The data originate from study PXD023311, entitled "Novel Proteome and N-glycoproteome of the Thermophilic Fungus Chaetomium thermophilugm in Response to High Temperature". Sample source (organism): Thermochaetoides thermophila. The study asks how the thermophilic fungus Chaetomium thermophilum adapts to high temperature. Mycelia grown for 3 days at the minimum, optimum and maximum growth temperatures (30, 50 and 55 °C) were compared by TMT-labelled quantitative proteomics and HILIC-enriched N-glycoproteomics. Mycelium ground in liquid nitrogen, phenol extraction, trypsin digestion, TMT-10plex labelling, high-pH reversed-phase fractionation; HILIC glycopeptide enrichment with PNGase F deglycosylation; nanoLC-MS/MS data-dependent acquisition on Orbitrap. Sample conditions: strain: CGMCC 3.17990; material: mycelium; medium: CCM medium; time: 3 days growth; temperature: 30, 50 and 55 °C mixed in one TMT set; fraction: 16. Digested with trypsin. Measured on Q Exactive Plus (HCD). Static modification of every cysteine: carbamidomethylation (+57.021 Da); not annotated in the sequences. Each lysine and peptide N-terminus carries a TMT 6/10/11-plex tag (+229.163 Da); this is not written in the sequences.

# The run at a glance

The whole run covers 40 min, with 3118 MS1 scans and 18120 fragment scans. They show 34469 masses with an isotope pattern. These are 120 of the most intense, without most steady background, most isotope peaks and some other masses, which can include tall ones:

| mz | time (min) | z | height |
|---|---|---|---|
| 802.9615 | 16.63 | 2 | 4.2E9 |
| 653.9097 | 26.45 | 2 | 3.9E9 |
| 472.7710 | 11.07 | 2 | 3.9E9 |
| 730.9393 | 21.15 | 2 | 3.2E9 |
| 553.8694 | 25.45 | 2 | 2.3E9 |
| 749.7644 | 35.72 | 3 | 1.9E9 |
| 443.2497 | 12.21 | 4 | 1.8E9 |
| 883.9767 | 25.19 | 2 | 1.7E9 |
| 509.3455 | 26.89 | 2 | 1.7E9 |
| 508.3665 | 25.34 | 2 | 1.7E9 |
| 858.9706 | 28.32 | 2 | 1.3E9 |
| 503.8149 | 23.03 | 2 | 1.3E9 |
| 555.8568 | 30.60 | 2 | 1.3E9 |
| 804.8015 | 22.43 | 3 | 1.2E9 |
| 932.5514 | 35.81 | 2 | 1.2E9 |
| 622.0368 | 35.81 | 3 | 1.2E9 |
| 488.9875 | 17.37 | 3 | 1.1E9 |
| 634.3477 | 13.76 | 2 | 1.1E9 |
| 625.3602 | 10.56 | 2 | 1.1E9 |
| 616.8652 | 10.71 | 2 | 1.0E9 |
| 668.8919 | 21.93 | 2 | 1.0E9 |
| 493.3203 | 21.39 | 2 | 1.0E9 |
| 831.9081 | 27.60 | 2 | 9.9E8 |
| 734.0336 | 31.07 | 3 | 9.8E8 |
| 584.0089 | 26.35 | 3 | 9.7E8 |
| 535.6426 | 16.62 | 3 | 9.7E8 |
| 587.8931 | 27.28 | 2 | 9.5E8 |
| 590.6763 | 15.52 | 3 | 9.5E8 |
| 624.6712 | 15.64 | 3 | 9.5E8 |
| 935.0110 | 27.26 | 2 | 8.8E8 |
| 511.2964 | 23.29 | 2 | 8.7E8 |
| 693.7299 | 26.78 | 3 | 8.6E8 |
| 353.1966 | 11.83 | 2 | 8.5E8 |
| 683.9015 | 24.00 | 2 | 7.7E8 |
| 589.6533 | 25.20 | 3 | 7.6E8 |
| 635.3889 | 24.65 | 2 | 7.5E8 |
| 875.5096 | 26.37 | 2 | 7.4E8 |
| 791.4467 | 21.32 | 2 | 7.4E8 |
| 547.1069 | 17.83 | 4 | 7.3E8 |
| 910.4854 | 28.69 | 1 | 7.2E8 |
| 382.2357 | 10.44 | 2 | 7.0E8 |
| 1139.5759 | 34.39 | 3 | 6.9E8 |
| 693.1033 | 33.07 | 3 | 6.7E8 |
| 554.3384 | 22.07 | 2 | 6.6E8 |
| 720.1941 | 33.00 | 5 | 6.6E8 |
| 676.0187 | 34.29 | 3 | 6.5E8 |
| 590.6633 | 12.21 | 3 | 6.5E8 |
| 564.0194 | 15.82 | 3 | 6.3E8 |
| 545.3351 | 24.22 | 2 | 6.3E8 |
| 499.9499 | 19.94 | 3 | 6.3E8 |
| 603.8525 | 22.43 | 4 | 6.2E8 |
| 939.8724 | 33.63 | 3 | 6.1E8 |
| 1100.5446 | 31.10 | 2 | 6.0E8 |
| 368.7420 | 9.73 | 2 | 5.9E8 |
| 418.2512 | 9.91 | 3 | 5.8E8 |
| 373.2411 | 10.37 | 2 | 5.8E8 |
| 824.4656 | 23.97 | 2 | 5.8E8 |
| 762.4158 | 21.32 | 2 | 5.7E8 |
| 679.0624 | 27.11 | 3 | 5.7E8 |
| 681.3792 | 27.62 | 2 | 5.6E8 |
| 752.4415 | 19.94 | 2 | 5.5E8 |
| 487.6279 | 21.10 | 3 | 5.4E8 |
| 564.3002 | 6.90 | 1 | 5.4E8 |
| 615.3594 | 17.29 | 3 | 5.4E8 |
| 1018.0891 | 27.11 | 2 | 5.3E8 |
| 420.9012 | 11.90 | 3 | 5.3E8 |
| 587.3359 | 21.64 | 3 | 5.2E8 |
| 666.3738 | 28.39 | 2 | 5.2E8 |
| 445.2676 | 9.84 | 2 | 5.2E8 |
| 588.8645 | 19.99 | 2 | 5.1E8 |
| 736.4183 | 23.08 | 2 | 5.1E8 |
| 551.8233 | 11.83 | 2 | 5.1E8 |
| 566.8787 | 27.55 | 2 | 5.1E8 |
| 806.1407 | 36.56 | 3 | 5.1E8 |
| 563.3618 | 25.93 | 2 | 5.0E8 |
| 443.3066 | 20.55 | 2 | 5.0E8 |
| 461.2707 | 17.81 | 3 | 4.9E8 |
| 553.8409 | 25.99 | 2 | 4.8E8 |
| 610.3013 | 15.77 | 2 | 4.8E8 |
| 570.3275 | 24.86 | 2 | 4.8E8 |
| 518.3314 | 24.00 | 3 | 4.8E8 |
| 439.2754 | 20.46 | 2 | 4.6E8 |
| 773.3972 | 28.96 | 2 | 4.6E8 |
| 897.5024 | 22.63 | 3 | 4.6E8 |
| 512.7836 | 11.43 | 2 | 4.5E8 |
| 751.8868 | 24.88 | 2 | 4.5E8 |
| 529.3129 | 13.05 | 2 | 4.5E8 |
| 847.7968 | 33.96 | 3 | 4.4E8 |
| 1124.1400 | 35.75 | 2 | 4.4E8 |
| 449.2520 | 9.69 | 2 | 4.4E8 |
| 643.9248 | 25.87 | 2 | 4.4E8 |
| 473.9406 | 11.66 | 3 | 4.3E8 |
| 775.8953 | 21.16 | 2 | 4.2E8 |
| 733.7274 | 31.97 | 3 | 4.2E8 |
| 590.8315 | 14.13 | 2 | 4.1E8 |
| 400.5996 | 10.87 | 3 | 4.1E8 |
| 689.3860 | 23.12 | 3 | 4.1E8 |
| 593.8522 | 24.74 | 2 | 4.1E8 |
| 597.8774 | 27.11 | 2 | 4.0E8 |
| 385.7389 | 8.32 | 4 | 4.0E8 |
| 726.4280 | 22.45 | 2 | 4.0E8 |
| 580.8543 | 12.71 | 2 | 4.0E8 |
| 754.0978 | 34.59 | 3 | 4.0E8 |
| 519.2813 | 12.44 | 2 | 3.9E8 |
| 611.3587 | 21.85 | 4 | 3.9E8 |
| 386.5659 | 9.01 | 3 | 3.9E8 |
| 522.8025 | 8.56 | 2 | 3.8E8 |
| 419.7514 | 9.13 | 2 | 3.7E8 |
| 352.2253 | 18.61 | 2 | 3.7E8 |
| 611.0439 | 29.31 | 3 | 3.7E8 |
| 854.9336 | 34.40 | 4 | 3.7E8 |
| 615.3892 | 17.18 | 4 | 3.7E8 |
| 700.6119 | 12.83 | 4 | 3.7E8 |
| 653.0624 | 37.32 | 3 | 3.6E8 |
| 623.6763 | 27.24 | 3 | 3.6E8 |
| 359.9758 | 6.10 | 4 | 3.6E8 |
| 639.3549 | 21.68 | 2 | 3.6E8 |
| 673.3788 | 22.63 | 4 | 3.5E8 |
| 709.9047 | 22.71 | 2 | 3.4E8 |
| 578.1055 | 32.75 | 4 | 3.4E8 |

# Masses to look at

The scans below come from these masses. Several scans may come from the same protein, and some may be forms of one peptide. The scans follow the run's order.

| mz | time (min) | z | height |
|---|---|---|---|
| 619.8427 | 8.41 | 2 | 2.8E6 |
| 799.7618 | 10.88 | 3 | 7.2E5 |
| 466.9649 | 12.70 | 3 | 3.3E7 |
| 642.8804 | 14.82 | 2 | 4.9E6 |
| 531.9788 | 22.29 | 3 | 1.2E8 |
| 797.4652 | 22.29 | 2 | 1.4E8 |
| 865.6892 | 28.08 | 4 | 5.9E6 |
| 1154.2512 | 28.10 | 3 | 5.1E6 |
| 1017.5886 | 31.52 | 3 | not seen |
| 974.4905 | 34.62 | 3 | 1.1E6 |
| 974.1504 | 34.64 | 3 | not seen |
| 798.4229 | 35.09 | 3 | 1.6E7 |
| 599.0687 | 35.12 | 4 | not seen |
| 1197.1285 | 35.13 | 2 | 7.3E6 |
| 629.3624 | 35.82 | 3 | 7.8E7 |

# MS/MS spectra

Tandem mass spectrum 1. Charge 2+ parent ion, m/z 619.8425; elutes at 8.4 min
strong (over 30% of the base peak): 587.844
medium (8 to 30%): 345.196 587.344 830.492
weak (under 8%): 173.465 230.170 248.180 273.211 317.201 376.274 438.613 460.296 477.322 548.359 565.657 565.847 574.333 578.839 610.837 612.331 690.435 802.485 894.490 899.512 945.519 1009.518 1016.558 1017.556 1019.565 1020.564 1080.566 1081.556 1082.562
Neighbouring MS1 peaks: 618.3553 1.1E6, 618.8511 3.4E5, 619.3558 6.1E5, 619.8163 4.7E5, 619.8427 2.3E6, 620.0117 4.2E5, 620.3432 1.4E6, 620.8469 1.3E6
What each peak is: no assignments
Candidate peptides: unknown

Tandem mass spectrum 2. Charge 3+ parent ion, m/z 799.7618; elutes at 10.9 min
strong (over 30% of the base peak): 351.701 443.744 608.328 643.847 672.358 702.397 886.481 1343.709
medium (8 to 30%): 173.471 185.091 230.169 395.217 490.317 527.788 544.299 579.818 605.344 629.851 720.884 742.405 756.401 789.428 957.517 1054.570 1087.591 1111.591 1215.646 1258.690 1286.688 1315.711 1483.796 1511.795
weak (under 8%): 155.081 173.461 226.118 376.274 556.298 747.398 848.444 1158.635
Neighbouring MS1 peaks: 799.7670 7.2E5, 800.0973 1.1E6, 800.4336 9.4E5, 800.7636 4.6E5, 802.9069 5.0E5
What each peak is: 376.274 is y1 +K, 490.317 is y2 +N, 605.344 is y3 +D, 702.397 is y4 +P, 351.701 is y4++, 789.428 is y5 +S, 395.217 is y5++, 886.481 is y6 +P, 443.744 is y6++, 957.517 is y7 +A, 1054.570 is y8 +P, 527.788 is y8++, 1111.591 is y9 +G, 556.298 is y9++, 1087.591 is b8, 544.299 is b8++, 1158.635 is b9 +A, 579.818 is b9++, 1215.646 is b10 +G, 608.328 is b10++, 1286.688 is b11 +A, 643.847 is b11++, 1343.709 is b12 +G, 672.358 is b12++, 720.884 is b13++ +P, 1511.795 is b14 +A, 756.401 is b14++, 848.444 is b16++ +PS, 747.398 is b14-H2O++, 1258.690 is a11, 1315.711 is a12, 1483.796 is a14, 155.081 is int(GP), 185.091 is int(PS), 226.118 is int(AGP), 230.169 is cleaved tag
Candidate peptides:
1) RPTSSVTEAGAGPAPSPDNK: firm

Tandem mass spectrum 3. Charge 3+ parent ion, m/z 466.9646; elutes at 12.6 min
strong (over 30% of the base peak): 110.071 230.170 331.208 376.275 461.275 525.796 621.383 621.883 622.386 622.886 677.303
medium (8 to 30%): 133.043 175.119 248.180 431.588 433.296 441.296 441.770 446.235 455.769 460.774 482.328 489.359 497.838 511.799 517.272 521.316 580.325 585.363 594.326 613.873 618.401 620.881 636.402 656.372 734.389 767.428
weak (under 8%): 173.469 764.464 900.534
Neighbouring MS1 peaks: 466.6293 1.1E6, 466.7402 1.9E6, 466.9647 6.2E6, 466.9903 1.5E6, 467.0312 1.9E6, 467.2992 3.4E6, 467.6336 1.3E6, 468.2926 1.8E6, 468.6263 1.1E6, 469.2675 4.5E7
What each peak is: 376.275 is y1 +K, 489.359 is y2 +I, 618.401 is y3 +E, 900.534 is y6 +PGQ, 455.769 is b6++, 441.770 is y6-H2O++, 482.328 is b2-NH3, 636.402 is b4-NH3, 764.464 is b5-NH3, 230.170 is cleaved tag
Candidate peptides:
1) LRPGQEIK: good

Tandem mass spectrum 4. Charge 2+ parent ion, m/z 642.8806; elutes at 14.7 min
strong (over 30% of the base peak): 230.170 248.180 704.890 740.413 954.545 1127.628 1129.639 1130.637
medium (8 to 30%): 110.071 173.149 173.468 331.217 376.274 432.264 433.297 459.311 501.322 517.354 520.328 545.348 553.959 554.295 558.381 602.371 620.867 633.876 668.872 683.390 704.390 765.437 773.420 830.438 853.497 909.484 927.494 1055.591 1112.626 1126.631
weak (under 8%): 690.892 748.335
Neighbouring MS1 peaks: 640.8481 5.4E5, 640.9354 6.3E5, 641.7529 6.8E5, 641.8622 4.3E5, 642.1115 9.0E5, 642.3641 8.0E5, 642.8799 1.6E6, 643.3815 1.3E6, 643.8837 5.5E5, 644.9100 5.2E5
What each peak is: 376.274 is y1 +K, 520.328 is y3 +GS, 683.390 is y4 +Y, 740.413 is y5 +G, 853.497 is y6 +I, 954.545 is y7 +T, 331.217 is b1 +T, 432.264 is b2 +T, 545.348 is b3 +I, 602.371 is b4 +G, 765.437 is b5 +Y, 909.484 is b7 +GS, 517.354 is a3, 633.876 is p-H2O++, 230.170 is cleaved tag
Candidate peptides:
1) TTIGYGSK: firm

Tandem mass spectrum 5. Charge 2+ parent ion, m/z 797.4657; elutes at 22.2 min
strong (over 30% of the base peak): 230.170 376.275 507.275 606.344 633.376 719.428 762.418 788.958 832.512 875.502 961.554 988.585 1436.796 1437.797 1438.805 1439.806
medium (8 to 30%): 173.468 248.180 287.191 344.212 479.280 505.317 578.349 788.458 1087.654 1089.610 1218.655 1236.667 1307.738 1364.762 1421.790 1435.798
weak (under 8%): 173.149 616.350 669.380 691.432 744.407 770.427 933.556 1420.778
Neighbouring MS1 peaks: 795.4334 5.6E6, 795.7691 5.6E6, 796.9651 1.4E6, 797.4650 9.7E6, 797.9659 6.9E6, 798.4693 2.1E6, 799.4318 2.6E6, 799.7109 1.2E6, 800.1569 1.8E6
What each peak is: 376.275 is y1 +K, 505.317 is y2 +E, 633.376 is y3 +Q, 762.418 is y4 +E, 875.502 is y5 +L, 988.585 is y6 +I, 1087.654 is y7 +V, 1307.738 is y9 +GY, 287.191 is b1 +G, 344.212 is b2 +G, 507.275 is b3 +Y, 606.344 is b4 +V, 719.428 is b5 +I, 832.512 is b6 +L, 961.554 is b7 +E, 1089.610 is b8 +Q, 1218.655 is b9 +E, 616.350 is y3-NH3, 744.407 is y4-H2O, 479.280 is a3, 578.349 is a4, 691.432 is a5, 933.556 is a7, 788.458 is p-H2O++, 788.958 is p-NH3++, 230.170 is cleaved tag
Candidate peptides:
1) GGYVILEQEK: firm

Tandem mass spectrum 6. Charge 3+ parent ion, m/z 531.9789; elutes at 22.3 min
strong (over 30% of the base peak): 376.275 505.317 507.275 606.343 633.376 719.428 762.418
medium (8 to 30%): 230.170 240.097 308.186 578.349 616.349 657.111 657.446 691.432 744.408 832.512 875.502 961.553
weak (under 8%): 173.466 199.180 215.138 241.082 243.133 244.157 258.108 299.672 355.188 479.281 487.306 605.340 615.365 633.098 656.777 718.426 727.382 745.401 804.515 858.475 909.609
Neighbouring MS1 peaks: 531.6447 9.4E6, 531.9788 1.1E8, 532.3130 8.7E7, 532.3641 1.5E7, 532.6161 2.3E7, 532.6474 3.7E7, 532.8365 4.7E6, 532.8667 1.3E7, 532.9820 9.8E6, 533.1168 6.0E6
The same neutral mass as scan 5, at another charge and at about the same time. The peaks in common include scan 5's b5, b6, b7, y1, y2, y3, y4 and y5.
What each peak is: 376.275 is y1 +K, 505.317 is y2 +E, 633.376 is y3 +Q, 762.418 is y4 +E, 875.502 is y5 +L, 507.275 is b3 +GGY, 606.343 is b4 +V, 719.428 is b5 +I, 832.512 is b6 +L, 961.553 is b7 +E, 487.306 is y2-H2O, 244.157 is y2-H2O++, 615.365 is y3-H2O, 616.349 is y3-NH3, 308.186 is y3-H2O++, 744.408 is y4-H2O, 858.475 is y5-NH3, 479.281 is a3, 578.349 is a4, 691.432 is a5, 804.515 is a6, 215.138 is int(LE-CO), 240.097 is int(EQ-H2O), 243.133 is int(LE), 258.108 is int(EQ), 230.170 is cleaved tag
Candidate peptides:
1) GGYVILEQEK: firm

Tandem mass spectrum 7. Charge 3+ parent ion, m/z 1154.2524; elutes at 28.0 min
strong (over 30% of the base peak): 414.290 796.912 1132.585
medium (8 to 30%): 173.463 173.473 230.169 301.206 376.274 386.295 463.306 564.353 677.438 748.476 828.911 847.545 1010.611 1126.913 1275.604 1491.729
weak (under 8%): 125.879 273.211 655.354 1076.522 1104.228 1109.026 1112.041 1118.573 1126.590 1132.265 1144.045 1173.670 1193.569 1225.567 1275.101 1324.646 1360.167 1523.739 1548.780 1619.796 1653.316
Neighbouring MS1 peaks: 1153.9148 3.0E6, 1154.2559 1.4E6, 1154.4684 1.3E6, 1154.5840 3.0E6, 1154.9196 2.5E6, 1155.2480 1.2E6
What each peak is: 376.274 is y1 +K, 463.306 is y2 +S, 564.353 is y3 +T, 677.438 is y4 +L, 748.476 is y5 +A, 847.545 is y6 +V, 1010.611 is y7 +Y, 1173.670 is y8 +Y, 1523.739 is y25++, 301.206 is b1 +A, 414.290 is b2 +L, 828.911 is b12++, 1144.045 is b19++, 1225.567 is b20++ +Y, 1491.729 is y25-CH4SO++, 273.211 is a1, 386.295 is a2, 1132.585 is p-CH4SO+++, 230.169 is cleaved tag
Candidate peptides:
1) ALPNCM[+15.9949]VWRPADGNETSAAYYVALTSK via the M+1 peak: good

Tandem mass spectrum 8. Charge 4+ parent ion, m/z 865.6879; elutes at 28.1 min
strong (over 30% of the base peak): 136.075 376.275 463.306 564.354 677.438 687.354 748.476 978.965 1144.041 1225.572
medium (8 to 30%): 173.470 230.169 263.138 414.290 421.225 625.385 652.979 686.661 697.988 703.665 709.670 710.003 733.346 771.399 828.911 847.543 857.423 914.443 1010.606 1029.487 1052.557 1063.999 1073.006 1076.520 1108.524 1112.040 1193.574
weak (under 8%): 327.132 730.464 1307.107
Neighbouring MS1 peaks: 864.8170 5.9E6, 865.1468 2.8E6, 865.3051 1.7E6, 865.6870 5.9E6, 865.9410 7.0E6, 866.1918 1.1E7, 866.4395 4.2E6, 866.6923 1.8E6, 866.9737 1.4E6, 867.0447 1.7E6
What each peak is: 376.275 is y1 +K, 463.306 is y2 +S, 564.354 is y3 +T, 677.438 is y4 +L, 748.476 is y5 +A, 847.543 is y6 +V, 1010.606 is y7 +Y, 414.290 is b2 +AL, 625.385 is b4 +PN, 687.354 is b9++, 771.399 is b11++ +PA, 828.911 is b12++ +D, 857.423 is b13++ +G, 914.443 is b14++ +N, 978.965 is b15++ +E, 1029.487 is b16++ +T, 1073.006 is b17++ +S, 1108.524 is b18++ +A, 1144.041 is b19++ +A, 1225.572 is b20++ +Y, 1307.107 is b21++ +Y, 730.464 is y5-H2O, 1063.999 is b17-H2O++, 263.138 is int(YV), 327.132 is int(YY), 136.075 is Y immonium, 230.169 is cleaved tag
Candidate peptides:
1) ALPNCM[+15.9949]VWRPADGNETSAAYYVALTSK: firm

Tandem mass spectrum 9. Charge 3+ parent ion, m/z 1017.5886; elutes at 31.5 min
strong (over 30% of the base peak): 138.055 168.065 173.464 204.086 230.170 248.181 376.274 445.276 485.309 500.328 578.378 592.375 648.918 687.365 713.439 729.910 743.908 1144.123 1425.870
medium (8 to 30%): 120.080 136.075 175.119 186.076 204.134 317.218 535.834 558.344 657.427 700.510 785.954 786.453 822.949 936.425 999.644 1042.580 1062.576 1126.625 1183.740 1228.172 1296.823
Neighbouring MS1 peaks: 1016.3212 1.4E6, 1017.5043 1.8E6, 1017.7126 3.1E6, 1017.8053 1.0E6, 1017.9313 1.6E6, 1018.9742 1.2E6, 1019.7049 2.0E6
What each peak is: no assignments
Candidate peptides: no confident match

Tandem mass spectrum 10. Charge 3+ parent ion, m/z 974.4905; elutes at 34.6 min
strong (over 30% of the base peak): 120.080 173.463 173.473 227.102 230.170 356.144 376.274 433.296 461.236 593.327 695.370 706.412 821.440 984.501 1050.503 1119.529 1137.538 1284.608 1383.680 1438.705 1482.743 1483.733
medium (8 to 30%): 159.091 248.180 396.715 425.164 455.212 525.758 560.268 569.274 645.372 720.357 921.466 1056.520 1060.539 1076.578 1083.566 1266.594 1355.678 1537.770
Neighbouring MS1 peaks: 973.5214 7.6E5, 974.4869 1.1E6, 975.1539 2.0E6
What each peak is: 376.274 is y1 +K, 433.296 is y2 +G, 593.327 is y3 +C, 706.412 is y4 +L, 821.440 is y5 +D, 984.501 is y6 +Y, 1083.566 is y7 +V, 1438.705 is y10 +PQ[+0.9840]E, 1537.770 is y11 +V, 695.370 is b4, 921.466 is b6 +PE, 1050.503 is b7 +E, 1137.538 is b8 +S, 1284.608 is b9 +F, 1383.680 is b10 +V, 1482.743 is b11 +V, 1119.529 is b8-H2O, 1266.594 is b9-H2O, 1355.678 is a10, 227.102 is int(PE), 356.144 is int(PEE), 455.212 is int(VPQ[+0.9840]E), 120.080 is F immonium, 230.170 is cleaved tag
Candidate peptides:
1) FGFNPEESFVVPQ[+0.9840]EVYDLCGK via the M+1 peak: fair
2) FGFNPEESFVVPQEVYDLCGK via the M+2 peak: speculative

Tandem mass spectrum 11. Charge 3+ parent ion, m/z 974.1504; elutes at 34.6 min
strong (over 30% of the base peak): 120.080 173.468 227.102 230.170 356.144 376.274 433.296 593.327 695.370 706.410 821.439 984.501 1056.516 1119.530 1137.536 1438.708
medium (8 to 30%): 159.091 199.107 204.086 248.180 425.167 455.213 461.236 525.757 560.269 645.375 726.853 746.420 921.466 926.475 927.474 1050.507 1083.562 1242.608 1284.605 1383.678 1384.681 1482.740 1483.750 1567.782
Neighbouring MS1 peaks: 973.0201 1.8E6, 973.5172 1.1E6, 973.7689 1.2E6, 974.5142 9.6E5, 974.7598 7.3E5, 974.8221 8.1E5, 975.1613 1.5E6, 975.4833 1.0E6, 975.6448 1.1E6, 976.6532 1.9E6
What each peak is: 376.274 is y1 +K, 433.296 is y2 +G, 593.327 is y3 +C, 706.410 is y4 +L, 821.439 is y5 +D, 984.501 is y6 +Y, 1083.562 is y7 +V, 1438.708 is y10 +PQ[+0.9840]E, 695.370 is b4, 921.466 is b6 +PE, 1050.507 is b7 +E, 1137.536 is b8 +S, 1284.605 is b9 +F, 1383.678 is b10 +V, 1482.740 is b11 +V, 1119.530 is b8-H2O, 199.107 is int(PE-CO), 227.102 is int(PE), 356.144 is int(PEE), 455.213 is int(VPQ[+0.9840]E), 120.080 is F immonium, 230.170 is cleaved tag, 1384.681 is b10 M+1, 1483.750 is b11 M+1
Candidate peptides:
1) FGFNPEESFVVPQ[+0.9840]EVYDLCGK: good

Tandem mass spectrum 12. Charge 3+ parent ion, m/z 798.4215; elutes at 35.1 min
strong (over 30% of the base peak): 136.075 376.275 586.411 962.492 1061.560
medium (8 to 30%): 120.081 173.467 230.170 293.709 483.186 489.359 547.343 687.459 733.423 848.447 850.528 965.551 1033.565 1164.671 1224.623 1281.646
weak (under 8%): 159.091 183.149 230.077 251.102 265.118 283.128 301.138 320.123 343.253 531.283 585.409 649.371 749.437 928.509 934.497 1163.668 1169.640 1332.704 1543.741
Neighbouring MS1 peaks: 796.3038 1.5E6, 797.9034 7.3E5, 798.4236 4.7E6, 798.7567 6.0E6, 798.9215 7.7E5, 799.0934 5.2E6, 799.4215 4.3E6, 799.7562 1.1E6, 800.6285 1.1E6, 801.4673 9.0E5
What each peak is: 376.275 is y1 +K, 489.359 is y2 +L, 586.411 is y3 +P, 293.709 is y3++, 687.459 is y4 +T, 850.528 is y5 +Y, 965.551 is y6 +D, 1169.640 is y8 +GF, 1332.704 is y9 +Y, 343.253 is b1 +I, 547.343 is b3 +GF, 733.423 is b4 +W, 848.447 is b5 +D, 962.492 is b6 +N, 1061.560 is b7 +V, 1224.623 is b8 +Y, 1281.646 is b9 +G, 1543.741 is b11 +FD, 934.497 is a6, 1033.565 is a7, 230.077 is int(DN), 265.118 is int(YT), 320.123 is int(GFD), 483.186 is int(YGFD), 120.081 is F immonium, 136.075 is Y immonium, 159.091 is W immonium, 230.170 is cleaved tag
Candidate peptides:
1) IGFWDNVYGFDYTPLK: firm

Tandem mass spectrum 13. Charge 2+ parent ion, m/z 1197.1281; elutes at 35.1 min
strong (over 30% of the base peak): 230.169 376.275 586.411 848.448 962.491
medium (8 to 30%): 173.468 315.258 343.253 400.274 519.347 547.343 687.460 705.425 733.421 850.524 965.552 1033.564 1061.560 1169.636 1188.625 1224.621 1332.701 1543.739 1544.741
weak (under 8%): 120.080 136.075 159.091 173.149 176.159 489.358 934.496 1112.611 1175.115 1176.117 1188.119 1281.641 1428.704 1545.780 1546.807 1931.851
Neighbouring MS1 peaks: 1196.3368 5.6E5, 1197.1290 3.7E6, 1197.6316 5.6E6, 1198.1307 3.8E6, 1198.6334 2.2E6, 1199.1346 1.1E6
The same neutral mass as scan 12, in a different charge state and at about the same time. Recurring here: scan 12's y1, y2, y3, y4, y5, y6, y8 and y9.
What each peak is: 376.275 is y1 +K, 489.358 is y2 +L, 586.411 is y3 +P, 687.460 is y4 +T, 850.524 is y5 +Y, 965.552 is y6 +D, 1112.611 is y7 +F, 1169.636 is y8 +G, 1332.701 is y9 +Y, 343.253 is b1 +I, 400.274 is b2 +G, 547.343 is b3 +F, 733.421 is b4 +W, 848.448 is b5 +D, 962.491 is b6 +N, 1061.560 is b7 +V, 1224.621 is b8 +Y, 1281.641 is b9 +G, 1428.704 is b10 +F, 1543.739 is b11 +D, 315.258 is a1, 519.347 is a3, 705.425 is a4, 934.496 is a6, 1033.564 is a7, 1188.119 is p-H2O++, 1188.625 is p-NH3++, 120.080 is F immonium, 136.075 is Y immonium, 159.091 is W immonium, 230.169 is cleaved tag, 1544.741 is b11 M+1
Candidate peptides:
1) IGFWDNVYGFDYTPLK: firm

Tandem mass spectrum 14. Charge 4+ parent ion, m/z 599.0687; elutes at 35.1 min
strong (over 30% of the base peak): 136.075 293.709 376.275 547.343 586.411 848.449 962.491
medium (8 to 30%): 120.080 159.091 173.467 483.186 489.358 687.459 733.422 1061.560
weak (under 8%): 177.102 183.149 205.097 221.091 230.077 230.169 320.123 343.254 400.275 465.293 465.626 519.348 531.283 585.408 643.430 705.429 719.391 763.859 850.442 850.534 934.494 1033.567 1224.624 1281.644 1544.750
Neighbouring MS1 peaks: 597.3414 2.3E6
The same neutral mass as scan 12, at another charge and at about the same time. The peaks in common include scan 12's b7, b8, b9, y1, y2, y3, y3++ and y4.
What each peak is: 376.275 is y1 +K, 489.358 is y2 +L, 586.411 is y3 +P, 293.709 is y3++, 687.459 is y4 +T, 343.254 is b1 +I, 400.275 is b2 +G, 547.343 is b3 +F, 733.422 is b4 +W, 848.449 is b5 +D, 962.491 is b6 +N, 1061.560 is b7 +V, 1224.624 is b8 +Y, 1281.644 is b9 +G, 519.348 is a3, 705.429 is a4, 934.494 is a6, 1033.567 is a7, 177.102 is int(GF-CO), 205.097 is int(GF), 221.091 is int(YG), 230.077 is int(DN), 320.123 is int(GFD), 483.186 is int(YGFD), 120.080 is F immonium, 136.075 is Y immonium, 159.091 is W immonium, 230.169 is cleaved tag
Candidate peptides:
1) IGFWDNVYGFDYTPLK: firm

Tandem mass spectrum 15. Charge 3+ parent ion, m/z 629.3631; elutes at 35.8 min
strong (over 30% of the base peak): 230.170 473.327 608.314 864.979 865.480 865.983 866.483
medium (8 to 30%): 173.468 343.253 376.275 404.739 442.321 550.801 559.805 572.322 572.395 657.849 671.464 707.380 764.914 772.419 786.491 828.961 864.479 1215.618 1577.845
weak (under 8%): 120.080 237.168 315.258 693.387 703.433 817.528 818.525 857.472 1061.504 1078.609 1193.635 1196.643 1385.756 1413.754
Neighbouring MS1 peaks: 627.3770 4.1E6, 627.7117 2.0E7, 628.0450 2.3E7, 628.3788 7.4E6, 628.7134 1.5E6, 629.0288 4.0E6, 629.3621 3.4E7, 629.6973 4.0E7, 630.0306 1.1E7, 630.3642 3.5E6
What each peak is: no assignments
Candidate peptides: unassigned

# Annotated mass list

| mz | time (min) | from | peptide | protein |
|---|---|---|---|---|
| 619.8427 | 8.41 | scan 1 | not assigned | - |
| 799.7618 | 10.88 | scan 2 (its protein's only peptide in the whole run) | RPTSSVTEAGAGPAPSPDNK | Diphthine--ammonia ligase (G0S0A7) (rests on one peptide) |
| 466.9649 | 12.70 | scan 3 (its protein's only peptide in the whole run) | LRPGQEIK | DNA-directed RNA polymerase II subunit RPB3 (G0S256) (rests on one peptide) |
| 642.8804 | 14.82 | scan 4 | TTIGYGSK | Transketolase (G0SGL7) |
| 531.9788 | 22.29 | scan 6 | GGYVILEQEK | Transketolase (G0SGL7) |
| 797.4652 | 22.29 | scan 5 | GGYVILEQEK | Transketolase (G0SGL7) |
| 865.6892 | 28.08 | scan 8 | ALPNCM[+15.9949]VWRPADGNETSAAYYVALTSK | Transketolase (G0SGL7) |
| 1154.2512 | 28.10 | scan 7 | ALPNCM[+15.9949]VWRPADGNETSAAYYVALTSK via the M+1 peak | Transketolase (G0SGL7) |
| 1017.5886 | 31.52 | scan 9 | not assigned | - |
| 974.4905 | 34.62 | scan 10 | FGFNPEESFVVPQ[+0.9840]EVYDLCGK via the M+1 peak (uncertain) | Transketolase (G0SGL7) |
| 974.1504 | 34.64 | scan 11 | FGFNPEESFVVPQ[+0.9840]EVYDLCGK | Transketolase (G0SGL7) |
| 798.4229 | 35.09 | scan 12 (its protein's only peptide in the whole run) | IGFWDNVYGFDYTPLK | type I protein arginine methyltransferase (G0SDS0) (rests on one peptide) |
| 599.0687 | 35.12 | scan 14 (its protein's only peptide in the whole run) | IGFWDNVYGFDYTPLK | type I protein arginine methyltransferase (G0SDS0) (rests on one peptide) |
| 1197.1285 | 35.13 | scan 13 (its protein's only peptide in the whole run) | IGFWDNVYGFDYTPLK | type I protein arginine methyltransferase (G0SDS0) (rests on one peptide) |
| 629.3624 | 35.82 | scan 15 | not assigned | - |

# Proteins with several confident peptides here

- Scans 4, 5, 6, 7, 8, 10 and 11: 4 peptides of Transketolase (CTHT_0066780, G0SGL7, Chaetomium thermophilum). These scans cover residues 249-256, 280-300, 491-517 and 544-553 of its 686 residues.